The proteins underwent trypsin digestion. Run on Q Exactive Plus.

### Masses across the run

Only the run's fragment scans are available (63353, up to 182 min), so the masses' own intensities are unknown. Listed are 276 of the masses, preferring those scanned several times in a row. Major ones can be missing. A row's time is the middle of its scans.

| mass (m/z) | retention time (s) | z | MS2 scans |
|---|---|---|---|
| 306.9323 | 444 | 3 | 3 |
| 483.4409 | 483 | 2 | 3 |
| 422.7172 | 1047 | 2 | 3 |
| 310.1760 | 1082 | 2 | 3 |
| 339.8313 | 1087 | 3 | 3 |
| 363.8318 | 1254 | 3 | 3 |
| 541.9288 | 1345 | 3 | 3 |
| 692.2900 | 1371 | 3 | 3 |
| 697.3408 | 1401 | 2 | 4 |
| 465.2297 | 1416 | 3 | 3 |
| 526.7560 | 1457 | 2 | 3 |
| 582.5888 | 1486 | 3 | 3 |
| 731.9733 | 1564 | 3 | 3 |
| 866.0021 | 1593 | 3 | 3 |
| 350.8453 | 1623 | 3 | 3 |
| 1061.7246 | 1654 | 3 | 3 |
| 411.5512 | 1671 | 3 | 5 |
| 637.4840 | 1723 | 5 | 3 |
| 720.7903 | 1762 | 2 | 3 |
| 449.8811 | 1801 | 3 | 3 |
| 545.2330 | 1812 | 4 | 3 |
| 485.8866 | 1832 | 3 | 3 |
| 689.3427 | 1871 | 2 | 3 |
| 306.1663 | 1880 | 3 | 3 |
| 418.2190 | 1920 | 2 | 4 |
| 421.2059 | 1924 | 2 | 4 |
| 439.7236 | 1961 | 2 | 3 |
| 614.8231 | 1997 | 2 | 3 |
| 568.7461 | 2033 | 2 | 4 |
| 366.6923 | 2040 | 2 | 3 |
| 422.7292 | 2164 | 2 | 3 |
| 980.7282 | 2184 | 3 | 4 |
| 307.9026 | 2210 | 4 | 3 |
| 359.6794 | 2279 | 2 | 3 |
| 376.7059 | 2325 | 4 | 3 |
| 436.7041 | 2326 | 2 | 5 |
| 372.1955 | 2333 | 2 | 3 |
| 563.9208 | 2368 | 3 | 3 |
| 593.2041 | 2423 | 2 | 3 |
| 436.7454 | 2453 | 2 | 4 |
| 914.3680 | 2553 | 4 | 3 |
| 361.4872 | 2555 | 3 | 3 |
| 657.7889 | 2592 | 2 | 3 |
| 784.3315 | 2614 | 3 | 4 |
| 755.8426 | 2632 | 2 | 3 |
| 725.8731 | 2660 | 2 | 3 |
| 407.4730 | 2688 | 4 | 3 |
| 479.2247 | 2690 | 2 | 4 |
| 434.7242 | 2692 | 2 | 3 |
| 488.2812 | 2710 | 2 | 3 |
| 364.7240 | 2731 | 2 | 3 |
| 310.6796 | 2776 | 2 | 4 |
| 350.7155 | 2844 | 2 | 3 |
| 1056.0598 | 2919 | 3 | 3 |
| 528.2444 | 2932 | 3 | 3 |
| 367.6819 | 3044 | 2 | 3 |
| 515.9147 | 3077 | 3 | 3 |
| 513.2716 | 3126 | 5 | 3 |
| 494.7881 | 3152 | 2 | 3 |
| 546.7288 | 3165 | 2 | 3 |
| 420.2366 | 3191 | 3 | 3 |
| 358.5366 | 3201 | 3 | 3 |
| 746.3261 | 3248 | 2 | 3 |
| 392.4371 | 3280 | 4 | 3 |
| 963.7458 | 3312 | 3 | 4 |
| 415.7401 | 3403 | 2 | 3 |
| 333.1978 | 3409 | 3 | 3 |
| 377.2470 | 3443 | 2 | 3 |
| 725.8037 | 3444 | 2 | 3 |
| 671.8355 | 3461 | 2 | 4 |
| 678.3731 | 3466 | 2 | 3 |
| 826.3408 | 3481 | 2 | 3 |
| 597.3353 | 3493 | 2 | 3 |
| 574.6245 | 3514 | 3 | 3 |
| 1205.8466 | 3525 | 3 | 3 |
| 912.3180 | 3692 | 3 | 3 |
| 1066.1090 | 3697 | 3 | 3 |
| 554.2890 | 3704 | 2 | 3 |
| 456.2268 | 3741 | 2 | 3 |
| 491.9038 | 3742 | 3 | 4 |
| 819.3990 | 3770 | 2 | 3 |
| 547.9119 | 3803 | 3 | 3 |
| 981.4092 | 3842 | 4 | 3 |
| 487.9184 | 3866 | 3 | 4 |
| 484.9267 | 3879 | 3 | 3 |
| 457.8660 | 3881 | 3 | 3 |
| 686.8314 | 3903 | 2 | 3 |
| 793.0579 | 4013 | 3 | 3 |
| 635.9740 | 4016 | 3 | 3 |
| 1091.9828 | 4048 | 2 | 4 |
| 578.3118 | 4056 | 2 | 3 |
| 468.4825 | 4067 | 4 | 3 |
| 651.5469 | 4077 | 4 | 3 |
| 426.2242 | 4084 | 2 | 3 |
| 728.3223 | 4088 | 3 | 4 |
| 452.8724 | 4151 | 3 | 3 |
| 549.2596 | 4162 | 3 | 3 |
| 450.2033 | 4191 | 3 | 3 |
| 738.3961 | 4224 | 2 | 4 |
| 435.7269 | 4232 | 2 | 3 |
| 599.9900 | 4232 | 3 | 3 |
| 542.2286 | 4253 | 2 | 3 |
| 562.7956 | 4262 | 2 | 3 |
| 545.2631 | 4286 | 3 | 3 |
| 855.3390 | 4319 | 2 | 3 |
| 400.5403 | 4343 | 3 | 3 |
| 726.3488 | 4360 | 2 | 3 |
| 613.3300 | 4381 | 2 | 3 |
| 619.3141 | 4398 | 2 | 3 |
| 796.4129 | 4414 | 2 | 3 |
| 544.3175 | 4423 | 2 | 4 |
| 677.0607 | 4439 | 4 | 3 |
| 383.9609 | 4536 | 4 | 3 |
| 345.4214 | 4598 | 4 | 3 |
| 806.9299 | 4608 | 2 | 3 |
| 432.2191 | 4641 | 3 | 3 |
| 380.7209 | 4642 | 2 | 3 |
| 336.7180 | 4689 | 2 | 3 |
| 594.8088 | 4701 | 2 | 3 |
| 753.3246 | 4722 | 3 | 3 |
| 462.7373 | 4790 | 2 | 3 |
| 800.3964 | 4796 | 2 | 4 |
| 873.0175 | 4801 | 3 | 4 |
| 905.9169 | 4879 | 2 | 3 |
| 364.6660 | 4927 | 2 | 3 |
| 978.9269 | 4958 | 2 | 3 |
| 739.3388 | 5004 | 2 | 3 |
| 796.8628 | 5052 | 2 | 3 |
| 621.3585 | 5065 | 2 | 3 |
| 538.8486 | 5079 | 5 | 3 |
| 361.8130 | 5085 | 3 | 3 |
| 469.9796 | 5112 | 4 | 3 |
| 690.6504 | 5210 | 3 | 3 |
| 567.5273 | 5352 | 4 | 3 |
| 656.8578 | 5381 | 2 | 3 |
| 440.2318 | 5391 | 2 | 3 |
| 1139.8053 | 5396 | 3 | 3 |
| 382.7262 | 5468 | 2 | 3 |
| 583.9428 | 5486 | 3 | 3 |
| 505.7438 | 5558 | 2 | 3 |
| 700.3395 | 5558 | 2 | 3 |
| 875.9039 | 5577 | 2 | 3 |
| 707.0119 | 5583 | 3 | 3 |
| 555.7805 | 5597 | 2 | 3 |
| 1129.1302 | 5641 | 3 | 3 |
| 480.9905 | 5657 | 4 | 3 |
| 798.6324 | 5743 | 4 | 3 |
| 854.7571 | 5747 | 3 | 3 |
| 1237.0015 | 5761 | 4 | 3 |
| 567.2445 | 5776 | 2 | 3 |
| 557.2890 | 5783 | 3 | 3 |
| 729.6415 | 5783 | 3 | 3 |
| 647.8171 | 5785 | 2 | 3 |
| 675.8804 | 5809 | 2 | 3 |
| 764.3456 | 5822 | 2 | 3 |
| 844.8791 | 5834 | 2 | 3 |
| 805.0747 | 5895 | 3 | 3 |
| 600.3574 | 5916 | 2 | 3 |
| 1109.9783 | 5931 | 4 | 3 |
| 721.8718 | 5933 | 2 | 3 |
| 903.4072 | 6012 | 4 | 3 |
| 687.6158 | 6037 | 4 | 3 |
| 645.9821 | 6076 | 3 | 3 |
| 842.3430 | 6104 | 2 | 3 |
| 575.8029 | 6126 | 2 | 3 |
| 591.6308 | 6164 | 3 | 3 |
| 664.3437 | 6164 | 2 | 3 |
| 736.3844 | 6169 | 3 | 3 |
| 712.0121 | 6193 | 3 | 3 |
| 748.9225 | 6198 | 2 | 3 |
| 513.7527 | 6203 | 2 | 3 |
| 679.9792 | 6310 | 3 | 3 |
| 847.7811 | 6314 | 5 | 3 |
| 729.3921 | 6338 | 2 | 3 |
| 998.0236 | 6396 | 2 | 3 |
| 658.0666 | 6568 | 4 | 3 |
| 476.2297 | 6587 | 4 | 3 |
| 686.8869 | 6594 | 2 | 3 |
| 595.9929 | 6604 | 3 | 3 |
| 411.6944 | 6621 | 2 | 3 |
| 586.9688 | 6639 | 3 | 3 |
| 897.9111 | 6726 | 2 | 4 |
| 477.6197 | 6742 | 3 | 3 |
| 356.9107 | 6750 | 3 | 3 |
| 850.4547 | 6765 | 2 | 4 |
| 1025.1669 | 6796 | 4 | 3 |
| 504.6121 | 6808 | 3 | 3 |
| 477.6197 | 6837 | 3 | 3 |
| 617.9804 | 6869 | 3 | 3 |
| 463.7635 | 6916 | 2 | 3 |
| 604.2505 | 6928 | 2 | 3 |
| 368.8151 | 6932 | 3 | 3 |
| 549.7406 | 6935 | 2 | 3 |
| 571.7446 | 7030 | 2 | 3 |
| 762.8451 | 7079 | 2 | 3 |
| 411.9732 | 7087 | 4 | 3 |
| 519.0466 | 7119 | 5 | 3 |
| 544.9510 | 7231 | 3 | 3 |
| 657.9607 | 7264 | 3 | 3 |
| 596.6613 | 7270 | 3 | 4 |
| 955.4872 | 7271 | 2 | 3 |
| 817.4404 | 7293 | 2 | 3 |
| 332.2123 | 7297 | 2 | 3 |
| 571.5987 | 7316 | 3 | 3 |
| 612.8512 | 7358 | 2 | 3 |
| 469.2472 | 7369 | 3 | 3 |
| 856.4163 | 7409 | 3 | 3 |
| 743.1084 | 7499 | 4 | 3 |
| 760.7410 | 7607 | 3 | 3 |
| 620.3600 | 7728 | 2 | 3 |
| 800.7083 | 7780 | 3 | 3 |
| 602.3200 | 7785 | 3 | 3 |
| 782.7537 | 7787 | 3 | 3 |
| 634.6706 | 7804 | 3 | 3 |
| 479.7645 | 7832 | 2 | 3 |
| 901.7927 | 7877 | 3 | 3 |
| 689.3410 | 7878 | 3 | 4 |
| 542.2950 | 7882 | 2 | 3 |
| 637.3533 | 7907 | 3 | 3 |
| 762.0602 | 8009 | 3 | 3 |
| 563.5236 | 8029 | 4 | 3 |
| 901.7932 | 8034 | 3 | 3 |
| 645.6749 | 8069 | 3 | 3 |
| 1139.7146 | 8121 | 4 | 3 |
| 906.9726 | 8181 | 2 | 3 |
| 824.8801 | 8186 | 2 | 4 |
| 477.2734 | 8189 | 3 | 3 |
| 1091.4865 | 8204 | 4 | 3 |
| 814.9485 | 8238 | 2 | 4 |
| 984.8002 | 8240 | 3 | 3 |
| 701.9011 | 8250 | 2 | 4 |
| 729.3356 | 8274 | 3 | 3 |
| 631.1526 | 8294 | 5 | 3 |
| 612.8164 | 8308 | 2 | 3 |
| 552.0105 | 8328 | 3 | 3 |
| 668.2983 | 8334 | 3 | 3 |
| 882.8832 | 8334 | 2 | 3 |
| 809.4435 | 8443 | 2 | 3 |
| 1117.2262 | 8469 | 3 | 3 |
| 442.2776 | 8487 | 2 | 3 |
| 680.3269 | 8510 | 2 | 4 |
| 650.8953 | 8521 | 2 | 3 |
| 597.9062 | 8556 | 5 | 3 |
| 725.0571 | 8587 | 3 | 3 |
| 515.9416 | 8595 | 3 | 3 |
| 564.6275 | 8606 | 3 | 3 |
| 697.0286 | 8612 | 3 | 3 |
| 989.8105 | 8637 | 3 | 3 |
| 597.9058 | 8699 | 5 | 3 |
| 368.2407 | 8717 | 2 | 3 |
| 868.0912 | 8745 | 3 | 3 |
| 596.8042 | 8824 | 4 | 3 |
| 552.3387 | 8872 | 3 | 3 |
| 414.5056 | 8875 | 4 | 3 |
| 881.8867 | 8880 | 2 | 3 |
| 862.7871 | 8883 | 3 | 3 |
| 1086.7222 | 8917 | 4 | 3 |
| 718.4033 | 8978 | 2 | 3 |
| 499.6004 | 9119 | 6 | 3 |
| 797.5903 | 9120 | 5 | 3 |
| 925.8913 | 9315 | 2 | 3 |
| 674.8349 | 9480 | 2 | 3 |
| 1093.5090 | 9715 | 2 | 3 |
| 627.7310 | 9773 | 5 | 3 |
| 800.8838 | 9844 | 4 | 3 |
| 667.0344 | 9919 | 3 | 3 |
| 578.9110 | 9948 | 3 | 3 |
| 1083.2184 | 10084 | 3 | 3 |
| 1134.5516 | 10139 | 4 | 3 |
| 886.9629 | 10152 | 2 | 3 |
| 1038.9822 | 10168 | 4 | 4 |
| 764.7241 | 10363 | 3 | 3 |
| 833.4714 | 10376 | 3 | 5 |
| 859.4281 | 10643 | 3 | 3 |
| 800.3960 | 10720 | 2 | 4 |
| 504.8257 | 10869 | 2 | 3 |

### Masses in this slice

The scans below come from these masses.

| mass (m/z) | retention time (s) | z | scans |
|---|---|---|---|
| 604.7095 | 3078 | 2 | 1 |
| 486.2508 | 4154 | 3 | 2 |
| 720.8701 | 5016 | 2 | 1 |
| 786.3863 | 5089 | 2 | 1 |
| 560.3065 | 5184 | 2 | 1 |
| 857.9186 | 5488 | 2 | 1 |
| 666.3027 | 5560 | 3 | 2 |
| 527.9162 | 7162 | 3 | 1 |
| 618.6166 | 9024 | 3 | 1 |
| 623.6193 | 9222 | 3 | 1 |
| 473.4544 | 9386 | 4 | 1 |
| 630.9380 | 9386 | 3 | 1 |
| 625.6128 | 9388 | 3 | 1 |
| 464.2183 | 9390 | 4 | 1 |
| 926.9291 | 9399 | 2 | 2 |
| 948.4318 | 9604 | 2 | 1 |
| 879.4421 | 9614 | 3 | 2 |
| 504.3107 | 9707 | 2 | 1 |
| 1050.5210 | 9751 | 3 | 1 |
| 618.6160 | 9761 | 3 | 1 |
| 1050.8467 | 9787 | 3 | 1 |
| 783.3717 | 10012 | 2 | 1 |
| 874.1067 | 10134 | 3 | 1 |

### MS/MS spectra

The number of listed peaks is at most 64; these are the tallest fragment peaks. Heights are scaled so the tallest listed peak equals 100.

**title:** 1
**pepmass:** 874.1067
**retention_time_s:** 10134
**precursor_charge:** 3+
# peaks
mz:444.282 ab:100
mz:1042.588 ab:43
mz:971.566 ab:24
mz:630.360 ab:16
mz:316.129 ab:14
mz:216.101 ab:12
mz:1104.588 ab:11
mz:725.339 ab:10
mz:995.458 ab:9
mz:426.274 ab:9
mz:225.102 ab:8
Proposed peptides: {"WEPPPSTDSIMSHIADLLWPSLK": "high, 90%"}
Interpreted peaks: 316.129 b2 | 426.274 y4-H2O | 444.282 y4 | 630.360 y5 | 971.566 y8 | 1042.588 y9 | 1104.588 y20++

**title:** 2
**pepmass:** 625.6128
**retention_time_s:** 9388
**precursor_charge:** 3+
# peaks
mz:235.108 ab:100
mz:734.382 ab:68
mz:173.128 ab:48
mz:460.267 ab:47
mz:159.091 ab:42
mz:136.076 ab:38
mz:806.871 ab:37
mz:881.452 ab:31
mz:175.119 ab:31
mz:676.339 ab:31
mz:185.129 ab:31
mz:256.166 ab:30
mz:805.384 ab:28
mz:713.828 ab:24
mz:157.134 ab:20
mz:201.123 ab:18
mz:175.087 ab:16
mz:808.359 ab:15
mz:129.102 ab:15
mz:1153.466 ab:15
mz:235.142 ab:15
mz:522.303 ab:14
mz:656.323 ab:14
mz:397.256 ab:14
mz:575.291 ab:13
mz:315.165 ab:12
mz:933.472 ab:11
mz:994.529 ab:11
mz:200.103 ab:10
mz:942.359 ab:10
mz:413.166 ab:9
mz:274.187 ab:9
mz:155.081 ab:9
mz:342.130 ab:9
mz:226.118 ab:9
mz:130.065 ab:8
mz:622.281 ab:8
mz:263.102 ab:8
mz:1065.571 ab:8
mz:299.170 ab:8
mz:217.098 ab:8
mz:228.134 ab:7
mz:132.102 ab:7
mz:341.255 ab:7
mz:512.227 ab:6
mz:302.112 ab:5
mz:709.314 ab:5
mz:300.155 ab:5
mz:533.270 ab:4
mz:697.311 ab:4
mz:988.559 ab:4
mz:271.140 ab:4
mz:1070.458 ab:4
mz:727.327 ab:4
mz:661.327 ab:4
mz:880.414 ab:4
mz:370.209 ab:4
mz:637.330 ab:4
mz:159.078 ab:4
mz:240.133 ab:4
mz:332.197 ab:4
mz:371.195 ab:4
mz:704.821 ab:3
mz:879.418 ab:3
Proposed peptides: {"DFWDNLEKETDWVR with a sodium ion in place of a proton (+21.982 Da); the site is not settled": "high, 90%"}
Interpreted peaks: 159.091 immonium W | 175.119 y1 | 228.134 int. NL | 235.108 a2 | 263.102 b2 | 274.187 y2 | 302.112 int. DW | 460.267 y3 | 575.291 y4 | 676.339 y5 | 704.821 y11-H2O++ | 713.828 y11++ | 805.384 y6 | 806.871 y12++ | 880.414 y13++ | 933.472 y7 | 942.359 b7 | 1070.458 b8

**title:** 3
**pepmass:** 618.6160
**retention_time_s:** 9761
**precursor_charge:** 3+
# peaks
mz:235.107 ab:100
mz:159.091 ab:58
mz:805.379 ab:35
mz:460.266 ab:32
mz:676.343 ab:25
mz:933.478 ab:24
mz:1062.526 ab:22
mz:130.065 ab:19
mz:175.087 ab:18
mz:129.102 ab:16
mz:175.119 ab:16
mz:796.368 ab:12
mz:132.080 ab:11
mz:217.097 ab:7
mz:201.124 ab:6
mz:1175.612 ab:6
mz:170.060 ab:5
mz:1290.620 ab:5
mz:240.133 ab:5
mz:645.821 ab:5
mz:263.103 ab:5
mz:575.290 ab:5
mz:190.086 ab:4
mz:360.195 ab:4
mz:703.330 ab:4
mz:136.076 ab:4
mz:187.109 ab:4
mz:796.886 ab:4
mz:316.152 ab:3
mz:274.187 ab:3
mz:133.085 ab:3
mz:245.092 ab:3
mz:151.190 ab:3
Against scan 2, this peptide measures about 20.99 Da lighter. Shared peaks include that scan's b2, y1, y2, y3, y4, y5, y6 and y7. Shifted by that mass, divided by the ion's charge: that scan's y11++ to 703.330, y12++ to 796.368.
Proposed peptides: {"DFWDN[+0.9840]LEKETDWVR": "very high, 98%"}
Interpreted peaks: 159.091 immonium W | 175.119 y1 | 235.107 a2 | 245.092 b2-H2O | 263.103 b2 | 274.187 y2 | 460.266 y3 | 575.290 y4 | 645.821 y10++ | 676.343 y5 | 703.330 y11++ | 796.368 y12++ | 805.379 y6 | 933.478 y7 | 1062.526 y8 | 1175.612 y9 | 1290.620 y10

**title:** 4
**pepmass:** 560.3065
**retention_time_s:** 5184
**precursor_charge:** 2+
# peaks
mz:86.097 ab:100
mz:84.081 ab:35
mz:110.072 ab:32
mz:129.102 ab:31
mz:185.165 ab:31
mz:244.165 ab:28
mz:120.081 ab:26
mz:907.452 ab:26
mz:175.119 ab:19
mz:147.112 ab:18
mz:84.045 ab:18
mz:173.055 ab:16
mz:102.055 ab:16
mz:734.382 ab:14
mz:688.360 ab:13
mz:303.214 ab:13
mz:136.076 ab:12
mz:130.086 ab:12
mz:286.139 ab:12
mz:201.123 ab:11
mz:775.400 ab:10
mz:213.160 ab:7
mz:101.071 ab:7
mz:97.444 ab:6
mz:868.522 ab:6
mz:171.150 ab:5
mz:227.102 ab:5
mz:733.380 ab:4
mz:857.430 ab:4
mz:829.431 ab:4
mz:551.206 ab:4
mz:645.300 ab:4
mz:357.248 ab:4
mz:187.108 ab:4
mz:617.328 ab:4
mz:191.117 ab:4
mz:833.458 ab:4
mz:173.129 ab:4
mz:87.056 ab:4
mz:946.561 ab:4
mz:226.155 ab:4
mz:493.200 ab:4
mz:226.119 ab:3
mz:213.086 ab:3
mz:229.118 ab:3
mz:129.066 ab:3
Proposed peptides: {"LVSSNFDLPK": "moderate, 80%"}
Interpreted peaks: 84.081 immonium K-NH3 | 86.097 immonium L/I | 87.056 immonium N | 120.081 immonium F | 129.102 y1-H2O | 130.086 y1-NH3 | 147.112 y1 | 185.165 a2 | 187.108 int. VS | 201.123 int. DL-CO | 213.160 b2 | 226.155 y2-H2O | 229.118 int. DL | 244.165 y2 | 357.248 y3 | 733.380 y6 | 907.452 y8

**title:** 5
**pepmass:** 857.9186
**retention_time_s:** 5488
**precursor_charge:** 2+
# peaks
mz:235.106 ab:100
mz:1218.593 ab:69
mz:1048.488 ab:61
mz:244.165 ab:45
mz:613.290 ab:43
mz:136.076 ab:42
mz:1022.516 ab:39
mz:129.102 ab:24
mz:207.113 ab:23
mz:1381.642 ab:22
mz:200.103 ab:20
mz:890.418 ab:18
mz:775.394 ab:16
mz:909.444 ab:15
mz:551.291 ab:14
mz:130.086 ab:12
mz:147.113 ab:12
Proposed peptides: {"YAVYGLSADSADNQLK": "high, 90%"}
Interpreted peaks: 129.102 y1-H2O | 130.086 y1-NH3 | 136.076 immonium Y | 147.113 y1 | 207.113 a2 | 235.106 b2 | 775.394 y7 | 890.418 y8 | 1048.488 y10 | 1218.593 y12 | 1381.642 y13

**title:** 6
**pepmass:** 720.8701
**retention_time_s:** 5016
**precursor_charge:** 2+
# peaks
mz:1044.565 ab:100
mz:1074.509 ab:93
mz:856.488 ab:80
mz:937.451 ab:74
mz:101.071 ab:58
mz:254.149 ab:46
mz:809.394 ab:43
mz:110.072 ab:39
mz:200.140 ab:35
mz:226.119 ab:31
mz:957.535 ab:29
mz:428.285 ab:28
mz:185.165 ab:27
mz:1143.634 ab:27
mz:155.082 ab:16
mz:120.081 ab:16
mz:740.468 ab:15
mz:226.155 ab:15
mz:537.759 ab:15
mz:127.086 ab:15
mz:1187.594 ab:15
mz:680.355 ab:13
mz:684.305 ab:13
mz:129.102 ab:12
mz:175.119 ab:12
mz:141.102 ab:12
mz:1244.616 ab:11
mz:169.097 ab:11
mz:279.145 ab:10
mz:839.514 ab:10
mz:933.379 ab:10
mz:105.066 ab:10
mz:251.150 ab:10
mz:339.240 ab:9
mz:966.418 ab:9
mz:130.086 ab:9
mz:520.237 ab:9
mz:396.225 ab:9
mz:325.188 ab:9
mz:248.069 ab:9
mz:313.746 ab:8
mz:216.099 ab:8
Proposed peptides: {"GPVIHQEMIGGFR": "high, 90%"}
Interpreted peaks: 101.071 immonium Q | 110.072 immonium H | 120.081 immonium F | 127.086 a2 | 155.082 b2 | 175.119 y1 | 226.155 a3 | 254.149 b3 | 537.759 y9++ | 680.355 y6 | 809.394 y7 | 937.451 y8 | 1074.509 y9 | 1187.594 y10

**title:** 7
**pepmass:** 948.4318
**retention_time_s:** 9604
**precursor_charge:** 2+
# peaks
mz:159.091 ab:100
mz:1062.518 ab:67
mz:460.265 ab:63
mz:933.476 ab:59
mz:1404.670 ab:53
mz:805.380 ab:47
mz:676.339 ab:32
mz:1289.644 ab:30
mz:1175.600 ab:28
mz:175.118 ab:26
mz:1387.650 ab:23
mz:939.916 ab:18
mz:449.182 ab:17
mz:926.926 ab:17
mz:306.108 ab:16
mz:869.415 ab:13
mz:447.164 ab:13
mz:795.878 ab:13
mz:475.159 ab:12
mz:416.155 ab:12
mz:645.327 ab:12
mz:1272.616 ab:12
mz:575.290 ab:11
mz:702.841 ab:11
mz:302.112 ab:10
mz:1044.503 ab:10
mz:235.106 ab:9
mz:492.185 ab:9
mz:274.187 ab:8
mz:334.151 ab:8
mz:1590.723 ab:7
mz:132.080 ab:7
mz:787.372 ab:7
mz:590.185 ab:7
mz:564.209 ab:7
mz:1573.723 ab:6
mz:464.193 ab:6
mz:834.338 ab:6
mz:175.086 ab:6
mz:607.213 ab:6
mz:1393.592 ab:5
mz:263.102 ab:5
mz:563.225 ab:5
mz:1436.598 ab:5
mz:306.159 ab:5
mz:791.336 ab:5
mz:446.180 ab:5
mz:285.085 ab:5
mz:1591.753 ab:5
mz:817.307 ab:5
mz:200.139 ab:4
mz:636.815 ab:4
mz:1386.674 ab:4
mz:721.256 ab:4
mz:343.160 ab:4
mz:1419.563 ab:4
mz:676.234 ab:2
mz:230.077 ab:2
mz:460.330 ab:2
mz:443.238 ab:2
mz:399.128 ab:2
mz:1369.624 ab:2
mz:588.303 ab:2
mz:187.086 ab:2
Compared with scan 2, the neutral mass is about 21.03 Da heavier. Recurring here: that scan's y1, y2, y3, y4, y5, y6 and y7.
Proposed peptides: {"[+43.0058]-DFWDNLEKETDWVR": "moderate, 80%"}
Interpreted peaks: 159.091 immonium W | 175.118 y1 | 230.077 int. DN | 274.187 y2 | 302.112 int. WD | 306.108 b2 | 306.159 int. FW-CO | 334.151 int. FW | 343.160 int. DNL | 416.155 int. WDN | 443.238 y3-NH3 | 449.182 int. FWD | 460.265 y3 | 464.193 a3 | 492.185 b3 | 563.225 int. FWDN | 575.290 y4 | 588.303 y9++ | 607.213 b4 | 636.815 y10-NH3++ | 645.327 y10++ | 676.339 y5 | 702.841 y11++ | 721.256 b5 | 787.372 y6-H2O | 795.878 y12++ | 805.380 y6 | 817.307 b6-NH3 | 834.338 b6 | 869.415 y13++ | 933.476 y7 | 939.916 precursor-NH3++ | 1044.503 y8-H2O | 1062.518 y8 | 1175.600 y9 | 1272.616 y10-NH3 | 1289.644 y10 | 1387.650 y11-NH3 | 1404.670 y11 | 1419.563 b11-NH3 | 1436.598 b11 | 1573.723 y12-NH3

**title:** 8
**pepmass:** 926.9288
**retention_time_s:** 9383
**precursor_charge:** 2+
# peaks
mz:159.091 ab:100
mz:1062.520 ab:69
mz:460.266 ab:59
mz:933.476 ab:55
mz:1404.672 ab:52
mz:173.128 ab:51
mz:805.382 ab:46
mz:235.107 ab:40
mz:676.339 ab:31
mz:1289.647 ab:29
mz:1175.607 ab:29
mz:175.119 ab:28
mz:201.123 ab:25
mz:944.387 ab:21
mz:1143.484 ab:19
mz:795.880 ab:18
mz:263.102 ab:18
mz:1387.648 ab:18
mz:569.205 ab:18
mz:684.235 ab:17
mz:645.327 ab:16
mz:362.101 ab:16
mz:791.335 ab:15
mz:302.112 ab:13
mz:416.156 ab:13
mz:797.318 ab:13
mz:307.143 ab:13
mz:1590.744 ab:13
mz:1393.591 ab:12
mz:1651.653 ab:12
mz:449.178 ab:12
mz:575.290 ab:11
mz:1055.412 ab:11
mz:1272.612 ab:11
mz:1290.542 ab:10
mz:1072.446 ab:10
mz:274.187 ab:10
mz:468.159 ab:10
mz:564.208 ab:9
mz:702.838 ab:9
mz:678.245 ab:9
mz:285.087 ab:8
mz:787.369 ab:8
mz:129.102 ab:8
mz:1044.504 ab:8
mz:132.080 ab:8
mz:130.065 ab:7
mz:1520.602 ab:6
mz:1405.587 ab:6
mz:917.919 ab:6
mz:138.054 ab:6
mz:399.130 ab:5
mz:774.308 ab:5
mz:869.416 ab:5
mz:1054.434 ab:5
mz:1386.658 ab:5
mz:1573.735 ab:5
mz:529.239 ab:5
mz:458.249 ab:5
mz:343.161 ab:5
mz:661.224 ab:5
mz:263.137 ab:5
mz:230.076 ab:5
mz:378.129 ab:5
Against scan 3, the neutral mass is about 0.98 Da lighter. The peaks in common include that scan's y2, y3, y4, y5, y6, y7, y8 and y9. Moved by the same mass, divided by the ion's charge: that scan's y10 to 1289.647, y10++ to 645.327, y11++ to 702.838, y12++ to 795.880.
Proposed peptides: {"DFWDNLEKETDWVR": "very high, 99%"}
Interpreted peaks: 159.091 immonium W | 175.119 y1 | 230.076 int. DN | 235.107 a2 | 263.102 b2 | 274.187 y2 | 302.112 int. WD | 343.161 int. DNL | 416.156 int. WDN | 449.178 b3 | 460.266 y3 | 529.239 int. WDNL | 564.208 b4 | 575.290 y4 | 645.327 y10++ | 661.224 b5-NH3 | 676.339 y5 | 678.245 b5 | 702.838 y11++ | 774.308 b6-NH3 | 787.369 y6-H2O | 791.335 b6 | 795.880 y12++ | 805.382 y6 | 869.416 y13++ | 917.919 precursor-H2O++ | 933.476 y7 | 1044.504 y8-H2O | 1062.520 y8 | 1175.607 y9 | 1272.612 y10-NH3 | 1289.647 y10 | 1386.658 y11-H2O | 1387.648 y11-NH3 | 1393.591 b11 | 1404.672 y11 | 1573.735 y12-NH3 | 1590.744 y12

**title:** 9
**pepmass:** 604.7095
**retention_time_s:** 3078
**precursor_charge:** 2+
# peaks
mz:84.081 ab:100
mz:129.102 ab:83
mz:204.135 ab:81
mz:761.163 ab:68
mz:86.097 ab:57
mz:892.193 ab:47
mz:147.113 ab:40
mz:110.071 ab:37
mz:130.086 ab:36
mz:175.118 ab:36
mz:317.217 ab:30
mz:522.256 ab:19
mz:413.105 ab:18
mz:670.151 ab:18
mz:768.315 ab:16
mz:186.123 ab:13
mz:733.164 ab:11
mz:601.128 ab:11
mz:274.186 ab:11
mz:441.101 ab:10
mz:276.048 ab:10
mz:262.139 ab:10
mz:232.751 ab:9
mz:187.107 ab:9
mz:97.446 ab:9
Proposed peptides: {"C[+39.9949]C[+57.0215]HC[+57.0215]C[+57.0215]MLGK": "moderate, 75%"}
Interpreted peaks: 84.081 immonium K-NH3 | 86.097 immonium L/I | 110.071 immonium H | 129.102 y1-H2O | 130.086 y1-NH3 | 147.113 y1 | 186.123 y2-H2O | 187.107 y2-NH3 | 204.135 y2 | 276.048 a2 | 317.217 y3 | 413.105 a3 | 441.101 b3 | 601.128 b4 | 733.164 a5 | 761.163 b5 | 768.315 y6 | 892.193 b6

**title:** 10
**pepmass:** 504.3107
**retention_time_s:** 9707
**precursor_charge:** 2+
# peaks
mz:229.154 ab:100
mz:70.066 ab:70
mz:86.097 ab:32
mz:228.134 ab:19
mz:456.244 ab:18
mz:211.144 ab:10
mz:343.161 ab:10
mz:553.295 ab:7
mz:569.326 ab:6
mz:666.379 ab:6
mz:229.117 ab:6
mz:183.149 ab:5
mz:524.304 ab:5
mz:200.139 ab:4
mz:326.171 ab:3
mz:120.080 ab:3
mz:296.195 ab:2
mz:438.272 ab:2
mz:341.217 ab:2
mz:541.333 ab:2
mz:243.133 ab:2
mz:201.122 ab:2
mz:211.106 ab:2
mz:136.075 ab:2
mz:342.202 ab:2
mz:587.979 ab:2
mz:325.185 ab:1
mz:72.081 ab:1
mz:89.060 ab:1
Proposed peptides: {"INIDIPLPL": "very high, 99%"}
Interpreted peaks: 70.066 immonium P | 86.097 immonium L/I | 200.139 a2 | 201.122 int. ID-CO | 211.106 b2-NH3 | 211.144 y2-H2O | 228.134 b2 | 229.117 int. ID | 229.154 y2 | 326.171 int. DIP | 341.217 b3 | 342.202 int. IDI | 343.161 int. NID | 456.244 b4 | 541.333 a5 | 569.326 b5 | 666.379 b6

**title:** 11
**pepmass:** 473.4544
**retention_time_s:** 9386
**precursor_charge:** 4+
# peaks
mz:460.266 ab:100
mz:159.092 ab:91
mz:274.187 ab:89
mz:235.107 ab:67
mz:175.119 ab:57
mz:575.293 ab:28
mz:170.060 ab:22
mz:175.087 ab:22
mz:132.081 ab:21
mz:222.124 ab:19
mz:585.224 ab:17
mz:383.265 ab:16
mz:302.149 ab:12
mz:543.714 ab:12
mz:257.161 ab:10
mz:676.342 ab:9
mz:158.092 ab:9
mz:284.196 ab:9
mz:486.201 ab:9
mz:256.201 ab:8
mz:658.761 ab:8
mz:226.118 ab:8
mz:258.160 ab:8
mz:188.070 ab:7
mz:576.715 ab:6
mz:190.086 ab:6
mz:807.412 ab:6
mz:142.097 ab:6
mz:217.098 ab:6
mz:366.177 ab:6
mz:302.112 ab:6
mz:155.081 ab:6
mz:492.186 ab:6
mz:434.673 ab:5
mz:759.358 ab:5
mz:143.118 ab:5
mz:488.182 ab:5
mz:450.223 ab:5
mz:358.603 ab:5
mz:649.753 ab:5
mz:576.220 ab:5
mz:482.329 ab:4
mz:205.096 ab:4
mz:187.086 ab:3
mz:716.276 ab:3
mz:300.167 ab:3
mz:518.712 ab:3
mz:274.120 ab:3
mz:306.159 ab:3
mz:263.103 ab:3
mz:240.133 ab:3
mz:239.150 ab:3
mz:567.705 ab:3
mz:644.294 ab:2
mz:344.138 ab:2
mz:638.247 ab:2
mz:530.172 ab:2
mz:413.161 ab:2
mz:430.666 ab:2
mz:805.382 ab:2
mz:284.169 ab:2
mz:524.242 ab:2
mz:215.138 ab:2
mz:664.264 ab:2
Relative to scan 8, this peptide measures about 37.95 Da heavier. The peaks in common include scan 8's b2, y1, y2, y3, y4, y5 and y6.
Proposed peptides: {"DFWDNLEKETDWVR, carrying a calcium ion in place of two protons (+37.947 Da) at an undetermined site": "high, 90%"}
Interpreted peaks: 158.092 y1-NH3 | 159.092 immonium W | 175.119 y1 | 222.124 y3-NH3++ | 235.107 a2 | 257.161 y2-NH3 | 263.103 b2 | 274.120 int. DW-CO | 274.187 y2 | 302.112 int. DW | 460.266 y3 | 543.714 b8++ | 575.293 y4 | 649.753 b10-H2O++ | 658.761 b10++ | 676.342 y5 | 716.276 b11++ | 805.382 y6

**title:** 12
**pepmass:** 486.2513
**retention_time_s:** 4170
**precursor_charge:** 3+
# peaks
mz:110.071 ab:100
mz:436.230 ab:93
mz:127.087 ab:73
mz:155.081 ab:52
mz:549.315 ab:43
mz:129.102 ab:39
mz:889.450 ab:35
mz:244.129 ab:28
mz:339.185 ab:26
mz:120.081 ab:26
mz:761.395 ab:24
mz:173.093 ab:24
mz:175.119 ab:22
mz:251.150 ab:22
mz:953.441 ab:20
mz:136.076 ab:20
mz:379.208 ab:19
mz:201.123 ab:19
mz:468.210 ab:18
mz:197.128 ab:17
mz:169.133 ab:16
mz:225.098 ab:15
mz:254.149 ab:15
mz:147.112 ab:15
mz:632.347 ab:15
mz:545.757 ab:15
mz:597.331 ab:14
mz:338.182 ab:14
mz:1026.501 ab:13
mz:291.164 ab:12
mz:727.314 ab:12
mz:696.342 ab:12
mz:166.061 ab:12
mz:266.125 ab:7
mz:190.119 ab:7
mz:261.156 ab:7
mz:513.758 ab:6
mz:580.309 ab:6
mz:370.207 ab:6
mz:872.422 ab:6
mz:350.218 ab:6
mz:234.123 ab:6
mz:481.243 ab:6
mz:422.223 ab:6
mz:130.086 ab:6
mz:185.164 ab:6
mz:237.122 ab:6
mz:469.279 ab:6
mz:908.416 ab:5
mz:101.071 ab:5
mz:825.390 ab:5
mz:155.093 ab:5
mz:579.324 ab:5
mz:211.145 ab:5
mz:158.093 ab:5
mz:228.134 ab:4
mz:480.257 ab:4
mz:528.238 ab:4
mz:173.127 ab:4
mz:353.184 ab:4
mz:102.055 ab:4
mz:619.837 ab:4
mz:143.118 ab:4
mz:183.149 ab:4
Against scan 6, the neutral mass is about 16.01 Da heavier. Shared peaks include that scan's b2, b3 and y1. Shifted by that mass, divided by the ion's charge: scan 6's y7 to 825.390, y8 to 953.441, y9++ to 545.757.
Proposed peptides: {"GPVIHQEM[+15.9949]IGGFR": "very high, 99%"}
Interpreted peaks: 101.071 immonium Q | 102.055 immonium E | 110.071 immonium H | 120.081 immonium F | 127.087 a2 | 155.081 b2 | 158.093 y1-NH3 | 169.133 int. PV-CO | 175.119 y1 | 197.128 int. PV | 228.134 int. IGG | 251.150 int. IH | 254.149 b3 | 266.125 int. HQ | 350.218 int. VIH | 379.208 y3 | 436.230 y4 | 513.758 y9-CH4SO++ | 545.757 y9++ | 549.315 y5 | 632.347 b6 | 696.342 y6 | 761.395 b7 | 825.390 y7 | 889.450 y8-CH4SO | 908.416 b8 | 953.441 y8

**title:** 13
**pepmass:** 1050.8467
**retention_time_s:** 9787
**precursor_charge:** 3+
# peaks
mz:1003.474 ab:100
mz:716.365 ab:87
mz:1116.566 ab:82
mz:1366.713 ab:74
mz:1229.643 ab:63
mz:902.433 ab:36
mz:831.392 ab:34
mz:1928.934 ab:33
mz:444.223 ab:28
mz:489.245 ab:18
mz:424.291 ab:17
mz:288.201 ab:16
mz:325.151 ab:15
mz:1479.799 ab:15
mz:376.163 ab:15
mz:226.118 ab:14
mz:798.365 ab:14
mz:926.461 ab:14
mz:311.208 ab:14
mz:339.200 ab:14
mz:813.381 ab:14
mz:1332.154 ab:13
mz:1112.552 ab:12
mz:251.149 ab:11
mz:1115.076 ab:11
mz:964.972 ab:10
Proposed peptides: {"GFGNLGTEFWLGNDYLHLLTAN[+0.9840]GNQELR": "high, 90%"}
Interpreted peaks: 251.149 int. LH | 288.201 y2 | 376.163 b4 | 489.245 b5 | 716.365 y6 | 813.381 y7-H2O | 831.392 y7 | 902.433 y8 | 964.972 y17++ | 1003.474 y9 | 1116.566 y10 | 1229.643 y11 | 1366.713 y12 | 1479.799 y13 | 1928.934 y17

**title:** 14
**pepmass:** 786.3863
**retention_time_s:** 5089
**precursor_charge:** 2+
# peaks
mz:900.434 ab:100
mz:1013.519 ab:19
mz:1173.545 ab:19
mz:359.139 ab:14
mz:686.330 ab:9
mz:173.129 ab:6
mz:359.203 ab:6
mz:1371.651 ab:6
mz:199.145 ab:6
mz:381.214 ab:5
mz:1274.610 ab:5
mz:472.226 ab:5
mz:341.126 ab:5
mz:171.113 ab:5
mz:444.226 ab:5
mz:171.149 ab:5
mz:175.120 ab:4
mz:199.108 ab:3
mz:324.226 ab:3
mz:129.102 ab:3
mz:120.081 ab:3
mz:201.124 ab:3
Proposed peptides: {"SLPTC[+57.0215]LPVC[+57.0215]GQPSR": "very high, 99%"}
Interpreted peaks: 171.113 int. PT-CO | 173.129 a2 | 175.120 y1 | 199.108 int. PT | 201.124 b2 | 341.126 int. PTC[+57.0215]-H2O | 359.139 int. PTC[+57.0215] | 359.203 y3 | 381.214 b4-H2O | 472.226 int. LPTC[+57.0215] | 686.330 y12++ | 900.434 y8 | 1013.519 y9 | 1173.545 y10 | 1274.610 y11 | 1371.651 y12

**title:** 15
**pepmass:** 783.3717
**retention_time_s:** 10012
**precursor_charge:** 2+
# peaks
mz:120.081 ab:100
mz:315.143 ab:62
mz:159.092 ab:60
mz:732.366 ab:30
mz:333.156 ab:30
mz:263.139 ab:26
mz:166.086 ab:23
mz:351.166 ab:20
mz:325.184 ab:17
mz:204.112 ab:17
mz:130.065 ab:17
Proposed peptides: {"WQWFWGPGAVQGF": "moderate, 80%"}
Interpreted peaks: 120.081 immonium F | 159.092 immonium W | 166.086 y1 | 315.143 b2 | 325.184 int. PGAV | 333.156 y3-H2O | 351.166 y3 | 732.366 y8

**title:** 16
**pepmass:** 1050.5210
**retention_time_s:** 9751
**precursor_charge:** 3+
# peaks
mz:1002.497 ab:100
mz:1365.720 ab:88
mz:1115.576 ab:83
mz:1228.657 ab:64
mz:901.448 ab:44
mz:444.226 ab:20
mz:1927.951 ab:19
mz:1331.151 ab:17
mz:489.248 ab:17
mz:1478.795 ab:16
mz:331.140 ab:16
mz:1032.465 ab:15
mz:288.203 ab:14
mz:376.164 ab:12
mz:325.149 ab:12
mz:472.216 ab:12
Against scan 13, the neutral mass is about 0.98 Da lighter. Recurring here: that scan's b4, b5 and y2. Moved by the same mass: scan 13's y8 to 901.448, y9 to 1002.497, y10 to 1115.576, y11 to 1228.657, y12 to 1365.720.
Proposed peptides: {"GFGNLGTEFWLGNDYLHLLTANGNQELR": "high, 90%"}
Interpreted peaks: 288.203 y2 | 376.164 b4 | 472.216 b5-NH3 | 489.248 b5 | 901.448 y8 | 1002.497 y9 | 1115.576 y10 | 1228.657 y11 | 1331.151 y23++ | 1365.720 y12 | 1478.795 y13 | 1927.951 y17

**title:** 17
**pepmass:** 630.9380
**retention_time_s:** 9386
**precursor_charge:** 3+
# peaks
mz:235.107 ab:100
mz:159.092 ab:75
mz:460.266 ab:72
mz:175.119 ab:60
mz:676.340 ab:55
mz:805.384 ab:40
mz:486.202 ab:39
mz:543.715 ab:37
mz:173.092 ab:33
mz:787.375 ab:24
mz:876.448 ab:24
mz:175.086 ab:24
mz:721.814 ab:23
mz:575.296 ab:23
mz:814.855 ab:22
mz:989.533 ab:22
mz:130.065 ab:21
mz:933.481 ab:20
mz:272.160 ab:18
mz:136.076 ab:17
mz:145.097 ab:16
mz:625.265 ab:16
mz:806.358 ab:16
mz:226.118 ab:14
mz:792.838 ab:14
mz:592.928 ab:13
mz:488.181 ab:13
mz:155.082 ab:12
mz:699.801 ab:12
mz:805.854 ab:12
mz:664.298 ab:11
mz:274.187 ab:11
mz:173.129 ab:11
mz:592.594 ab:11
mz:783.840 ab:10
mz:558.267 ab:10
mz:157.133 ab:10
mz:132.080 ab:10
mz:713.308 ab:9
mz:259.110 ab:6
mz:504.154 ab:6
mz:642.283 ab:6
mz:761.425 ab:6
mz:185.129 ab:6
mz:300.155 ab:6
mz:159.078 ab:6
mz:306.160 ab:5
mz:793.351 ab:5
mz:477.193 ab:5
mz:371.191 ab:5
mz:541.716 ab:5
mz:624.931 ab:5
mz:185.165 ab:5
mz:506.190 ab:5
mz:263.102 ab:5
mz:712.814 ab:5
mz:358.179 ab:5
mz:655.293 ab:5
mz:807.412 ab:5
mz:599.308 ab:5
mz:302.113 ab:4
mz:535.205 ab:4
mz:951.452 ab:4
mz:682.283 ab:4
Same neutral mass as scan 11, in a different charge state and at about the same time. A modification may sit on another residue here, which would move the fragments between the two sites. Shared peaks include scan 11's b2, b8++, y1, y2, y3, y4, y5 and y6.
Proposed peptides: {"DFWDNLEKETDWVR with a calcium ion in place of two protons (+37.947 Da) (unlocalised)": "high, 90%"}
Interpreted peaks: 159.092 immonium W | 175.119 y1 | 235.107 a2 | 263.102 b2 | 274.187 y2 | 302.113 int. WD | 460.266 y3 | 535.205 b8-NH3++ | 543.715 b8++ | 558.267 y4-NH3 | 575.296 y4 | 592.594 y13+++ | 592.928 y13+++ 13C | 624.931 precursor-H2O+++ | 625.265 precursor-NH3+++ | 655.293 y10-H2O++ | 664.298 y10++ | 676.340 y5 | 712.814 y11-H2O++ | 713.308 y11-NH3++ | 721.814 y11++ | 787.375 y6-H2O | 805.384 y6 | 805.854 y12-H2O++ | 806.358 y12-H2O++ 13C | 814.855 y12++ | 933.481 y7

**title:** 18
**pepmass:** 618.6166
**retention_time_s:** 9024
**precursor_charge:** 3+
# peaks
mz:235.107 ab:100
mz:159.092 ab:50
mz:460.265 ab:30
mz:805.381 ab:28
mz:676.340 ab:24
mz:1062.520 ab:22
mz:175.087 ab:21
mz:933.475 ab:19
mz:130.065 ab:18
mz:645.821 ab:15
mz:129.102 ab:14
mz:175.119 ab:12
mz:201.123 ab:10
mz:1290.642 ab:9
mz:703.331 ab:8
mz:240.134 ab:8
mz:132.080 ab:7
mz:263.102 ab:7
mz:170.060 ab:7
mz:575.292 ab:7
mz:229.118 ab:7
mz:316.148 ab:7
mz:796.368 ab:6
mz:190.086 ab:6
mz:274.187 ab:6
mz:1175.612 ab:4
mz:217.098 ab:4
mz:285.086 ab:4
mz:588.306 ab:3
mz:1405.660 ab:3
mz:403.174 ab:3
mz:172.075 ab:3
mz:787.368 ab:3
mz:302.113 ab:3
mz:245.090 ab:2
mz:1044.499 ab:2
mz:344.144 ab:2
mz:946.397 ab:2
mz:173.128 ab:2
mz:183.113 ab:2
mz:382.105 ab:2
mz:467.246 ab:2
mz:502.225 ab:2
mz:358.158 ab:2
The same precursor as scan 3, but 12 min earlier. Recurring here: that scan's y6, y7, y8, y9, y10, y10++, y11++ and y12++.
Proposed peptides: {"DFWDN[+0.9840]LEKETDWVR": "very high, 99%"}
Interpreted peaks: 159.092 immonium W | 175.119 y1 | 201.123 int. N[+0.9840]L-CO | 229.118 int. N[+0.9840]L | 235.107 a2 | 245.090 b2-H2O | 263.102 b2 | 274.187 y2 | 302.113 int. WD | 344.144 int. DN[+0.9840]L | 358.158 int. N[+0.9840]LE | 460.265 y3 | 467.246 y7++ | 502.225 int. TDWV | 575.292 y4 | 588.306 y9++ | 645.821 y10++ | 676.340 y5 | 703.331 y11++ | 787.368 y6-H2O | 796.368 y12++ | 805.381 y6 | 933.475 y7 | 1044.499 y8-H2O | 1062.520 y8 | 1175.612 y9 | 1290.642 y10 | 1405.660 y11

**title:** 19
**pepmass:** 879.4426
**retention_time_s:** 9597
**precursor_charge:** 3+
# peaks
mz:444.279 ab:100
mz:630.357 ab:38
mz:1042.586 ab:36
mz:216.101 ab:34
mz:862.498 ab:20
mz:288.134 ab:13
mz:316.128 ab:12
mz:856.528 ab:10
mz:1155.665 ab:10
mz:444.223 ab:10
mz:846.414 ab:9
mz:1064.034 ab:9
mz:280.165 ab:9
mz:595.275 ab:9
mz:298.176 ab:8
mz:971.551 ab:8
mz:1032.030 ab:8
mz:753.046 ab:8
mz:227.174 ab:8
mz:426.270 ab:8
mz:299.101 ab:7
Relative to scan 1, the neutral mass is about 16.01 Da heavier. The peaks in common include scan 1's b2, y4, y5, y8 and y9.
Proposed peptides: {"WEPPPSTDSIM[+15.9949]SHIADLLWPSLK": "high, 90%"}
Interpreted peaks: 227.174 int. LL | 280.165 int. PSL-H2O | 288.134 a2 | 298.176 int. PSL | 316.128 b2 | 426.270 y4-H2O | 444.279 y4 | 630.357 y5 | 856.528 y7 | 971.551 y8 | 1042.586 y9 | 1064.034 y19++ | 1155.665 y10

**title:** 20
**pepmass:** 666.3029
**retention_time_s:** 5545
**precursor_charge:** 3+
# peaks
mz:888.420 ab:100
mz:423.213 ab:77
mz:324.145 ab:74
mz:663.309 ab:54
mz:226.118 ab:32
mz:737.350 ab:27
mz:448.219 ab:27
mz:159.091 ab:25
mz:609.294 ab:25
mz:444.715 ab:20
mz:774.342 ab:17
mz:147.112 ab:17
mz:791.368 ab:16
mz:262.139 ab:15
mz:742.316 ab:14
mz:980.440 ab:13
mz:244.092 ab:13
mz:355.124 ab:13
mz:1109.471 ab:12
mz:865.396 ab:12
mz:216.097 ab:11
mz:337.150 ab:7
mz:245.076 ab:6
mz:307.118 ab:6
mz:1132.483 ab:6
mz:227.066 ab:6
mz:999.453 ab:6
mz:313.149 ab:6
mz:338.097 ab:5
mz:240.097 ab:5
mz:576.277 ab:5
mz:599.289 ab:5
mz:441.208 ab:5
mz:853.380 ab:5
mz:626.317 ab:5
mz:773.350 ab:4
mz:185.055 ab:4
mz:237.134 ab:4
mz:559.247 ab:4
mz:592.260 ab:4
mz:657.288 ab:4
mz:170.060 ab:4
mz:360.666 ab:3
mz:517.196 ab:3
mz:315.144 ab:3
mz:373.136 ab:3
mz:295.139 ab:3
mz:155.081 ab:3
Proposed peptides: {"WHVWQQDEPQSQWDK": "very high, 99%"}
Interpreted peaks: 147.112 y1 | 159.091 immonium W | 216.097 y3-NH3++ | 226.118 int. PQ | 227.066 int. DE-H2O | 237.134 int. HV | 244.092 int. QD | 245.076 int. DE | 262.139 y2 | 295.139 int. PQS-H2O | 313.149 int. PQS | 315.144 int. WQ | 324.145 b2 | 355.124 int. QDE-H2O | 360.666 b5-NH3++ | 373.136 int. QDE | 423.213 b3 | 441.208 int. PQSQ | 444.715 y7++ | 448.219 y3 | 559.247 y4-NH3 | 576.277 y4 | 609.294 b4 | 663.309 y5 | 737.350 b5 | 742.316 int. PQSQWD | 773.350 y6-H2O | 774.342 y6-NH3 | 791.368 y6 | 888.420 y7 | 980.440 b7 | 999.453 y8-H2O | 1109.471 b8 | 1132.483 y9

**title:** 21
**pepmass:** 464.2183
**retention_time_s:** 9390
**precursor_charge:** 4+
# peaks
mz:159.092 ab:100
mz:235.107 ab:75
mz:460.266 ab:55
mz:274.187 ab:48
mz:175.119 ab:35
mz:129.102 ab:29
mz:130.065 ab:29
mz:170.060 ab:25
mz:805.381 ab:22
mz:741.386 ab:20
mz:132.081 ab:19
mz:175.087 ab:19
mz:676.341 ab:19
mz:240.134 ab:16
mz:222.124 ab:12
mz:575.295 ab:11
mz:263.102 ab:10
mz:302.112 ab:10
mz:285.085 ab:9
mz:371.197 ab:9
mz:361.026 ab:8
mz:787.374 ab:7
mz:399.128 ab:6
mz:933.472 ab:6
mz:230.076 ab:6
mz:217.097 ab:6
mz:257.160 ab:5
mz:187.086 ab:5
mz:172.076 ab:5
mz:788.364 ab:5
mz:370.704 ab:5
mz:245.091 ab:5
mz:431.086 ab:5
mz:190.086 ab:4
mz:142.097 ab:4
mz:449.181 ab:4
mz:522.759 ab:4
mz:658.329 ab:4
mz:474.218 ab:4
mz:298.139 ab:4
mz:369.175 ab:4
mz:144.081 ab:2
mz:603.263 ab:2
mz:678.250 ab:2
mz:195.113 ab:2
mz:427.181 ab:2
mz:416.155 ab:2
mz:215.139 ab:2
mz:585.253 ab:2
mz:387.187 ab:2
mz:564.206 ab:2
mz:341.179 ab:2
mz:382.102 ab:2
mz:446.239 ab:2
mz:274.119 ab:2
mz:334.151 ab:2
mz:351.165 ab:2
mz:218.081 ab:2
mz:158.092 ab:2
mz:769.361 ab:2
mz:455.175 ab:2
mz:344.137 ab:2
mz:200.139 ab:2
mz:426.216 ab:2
Proposed peptides: {"DFWDNLEKETDWVR at M+1": "very high, 99%"}
Interpreted peaks: 158.092 y1-NH3 | 159.092 immonium W | 175.119 y1 | 222.124 y3-NH3++ | 230.076 int. DN | 235.107 a2 | 245.091 b2-H2O | 257.160 y2-NH3 | 263.102 b2 | 274.119 int. WD-CO | 274.187 y2 | 302.112 int. WD | 369.175 int. EKE-H2O | 387.187 int. EKE | 416.155 int. WDN | 449.181 b3 | 460.266 y3 | 474.218 int. KETD | 522.759 y8-H2O++ | 564.206 b4 | 575.295 y4 | 658.329 y5-H2O | 676.341 y5 | 678.250 b5 | 787.374 y6-H2O | 805.381 y6 | 933.472 y7

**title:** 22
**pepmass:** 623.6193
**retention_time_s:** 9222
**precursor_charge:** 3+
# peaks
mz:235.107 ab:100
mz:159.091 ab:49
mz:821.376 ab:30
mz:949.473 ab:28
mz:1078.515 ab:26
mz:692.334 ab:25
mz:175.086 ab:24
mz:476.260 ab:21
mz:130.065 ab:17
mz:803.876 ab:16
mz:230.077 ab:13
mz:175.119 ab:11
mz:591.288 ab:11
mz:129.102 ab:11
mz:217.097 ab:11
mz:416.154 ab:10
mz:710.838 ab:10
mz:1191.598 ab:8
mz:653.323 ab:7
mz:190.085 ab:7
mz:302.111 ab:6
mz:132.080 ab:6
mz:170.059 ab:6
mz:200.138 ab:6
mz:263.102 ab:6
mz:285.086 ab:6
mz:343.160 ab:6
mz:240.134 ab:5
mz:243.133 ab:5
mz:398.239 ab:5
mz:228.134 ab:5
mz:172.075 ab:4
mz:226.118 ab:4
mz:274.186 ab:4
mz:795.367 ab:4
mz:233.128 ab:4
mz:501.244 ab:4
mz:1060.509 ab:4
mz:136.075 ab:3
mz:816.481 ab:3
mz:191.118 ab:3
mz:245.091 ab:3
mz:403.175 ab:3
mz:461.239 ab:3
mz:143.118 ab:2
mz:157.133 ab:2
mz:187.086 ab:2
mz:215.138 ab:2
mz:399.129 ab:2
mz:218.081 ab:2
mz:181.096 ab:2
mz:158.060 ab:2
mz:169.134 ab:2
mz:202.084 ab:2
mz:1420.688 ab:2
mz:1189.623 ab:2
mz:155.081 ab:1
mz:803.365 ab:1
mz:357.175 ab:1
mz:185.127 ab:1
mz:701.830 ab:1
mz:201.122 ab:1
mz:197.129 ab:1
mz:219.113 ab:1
Compared with scan 8, this peptide measures about 15.99 Da heavier. Recurring here: scan 8's b2, y1 and y2. Shifted by that mass: that scan's y3 to 476.260, y4 to 591.288, y5 to 692.334, y6 to 821.376, y7 to 949.473.
Proposed peptides: {"DFWDNLEKETDW[+15.9949]VR": "high, 90%"}
Interpreted peaks: 159.091 immonium W | 175.119 y1 | 200.138 int. NL-CO | 215.138 int. LE-CO | 228.134 int. NL | 230.077 int. DN | 235.107 a2 | 243.133 int. LE | 245.091 b2-H2O | 263.102 b2 | 274.186 y2 | 302.111 int. WD | 343.160 int. DNL | 357.175 int. NLE | 416.154 int. WDN | 476.260 y3 | 591.288 y4 | 653.323 y10++ | 692.334 y5 | 701.830 y11-H2O++ | 710.838 y11++ | 795.367 y12-NH3++ | 803.365 y6-H2O | 803.876 y12++ | 821.376 y6 | 949.473 y7 | 1060.509 y8-H2O | 1078.515 y8 | 1191.598 y9

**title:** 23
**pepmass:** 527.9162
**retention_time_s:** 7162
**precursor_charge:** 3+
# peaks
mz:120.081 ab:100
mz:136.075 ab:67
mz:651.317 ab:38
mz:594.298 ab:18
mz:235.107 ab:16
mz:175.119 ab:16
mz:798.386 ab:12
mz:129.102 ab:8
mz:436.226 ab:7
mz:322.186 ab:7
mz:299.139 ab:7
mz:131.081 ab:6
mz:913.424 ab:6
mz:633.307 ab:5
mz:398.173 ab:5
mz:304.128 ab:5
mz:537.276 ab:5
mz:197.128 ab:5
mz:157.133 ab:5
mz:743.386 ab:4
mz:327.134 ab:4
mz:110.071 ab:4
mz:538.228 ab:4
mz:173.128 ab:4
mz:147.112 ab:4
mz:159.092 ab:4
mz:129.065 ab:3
Proposed peptides: {"GTYYAIDFGGTNFR": "very high, 99%"}
Interpreted peaks: 120.081 immonium F | 131.081 a2 | 136.075 immonium Y | 175.119 y1 | 235.107 int. YA | 299.139 int. YY-CO | 304.128 b3-H2O | 322.186 y2 | 327.134 int. YY | 436.226 y3 | 537.276 y4 | 538.228 b5-H2O | 594.298 y5 | 633.307 y6-H2O | 651.317 y6 | 798.386 y7

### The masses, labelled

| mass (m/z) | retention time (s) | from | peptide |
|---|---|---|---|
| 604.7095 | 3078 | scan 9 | C[+39.9949]C[+57.0215]HC[+57.0215]C[+57.0215]MLGK (uncertain) |
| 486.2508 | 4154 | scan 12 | GPVIHQEM[+15.9949]IGGFR |
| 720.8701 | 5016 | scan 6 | GPVIHQEMIGGFR |
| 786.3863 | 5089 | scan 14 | SLPTC[+57.0215]LPVC[+57.0215]GQPSR |
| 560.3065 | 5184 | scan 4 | LVSSNFDLPK (uncertain) |
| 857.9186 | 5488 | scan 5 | YAVYGLSADSADNQLK |
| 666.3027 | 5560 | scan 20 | WHVWQQDEPQSQWDK |
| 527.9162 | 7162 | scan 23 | GTYYAIDFGGTNFR |
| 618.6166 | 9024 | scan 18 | DFWDN[+0.9840]LEKETDWVR |
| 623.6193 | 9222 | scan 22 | DFWDNLEKETDW[+15.9949]VR |
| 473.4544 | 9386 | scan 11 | DFWDNLEKETDWVR and a calcium ion in place of two protons (+37.947 Da), position not fixed by the fragments |
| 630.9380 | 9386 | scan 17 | DFWDNLEKETDWVR plus a calcium ion in place of two protons (+37.947 Da), site not determined |
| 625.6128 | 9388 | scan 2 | DFWDNLEKETDWVR, carrying a sodium ion in place of a proton (+21.982 Da) at an undetermined site |
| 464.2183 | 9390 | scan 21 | DFWDNLEKETDWVR at M+1 |
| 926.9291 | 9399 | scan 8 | DFWDNLEKETDWVR |
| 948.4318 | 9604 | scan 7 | [+43.0058]-DFWDNLEKETDWVR (uncertain) |
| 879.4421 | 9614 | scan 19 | WEPPPSTDSIM[+15.9949]SHIADLLWPSLK |
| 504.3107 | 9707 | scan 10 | INIDIPLPL |
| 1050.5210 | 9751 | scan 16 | GFGNLGTEFWLGNDYLHLLTANGNQELR |
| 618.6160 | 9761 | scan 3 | DFWDN[+0.9840]LEKETDWVR |
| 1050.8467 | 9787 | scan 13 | GFGNLGTEFWLGNDYLHLLTAN[+0.9840]GNQELR |
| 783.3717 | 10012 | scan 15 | WQWFWGPGAVQGF (uncertain) |
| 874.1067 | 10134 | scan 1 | WEPPPSTDSIMSHIADLLWPSLK |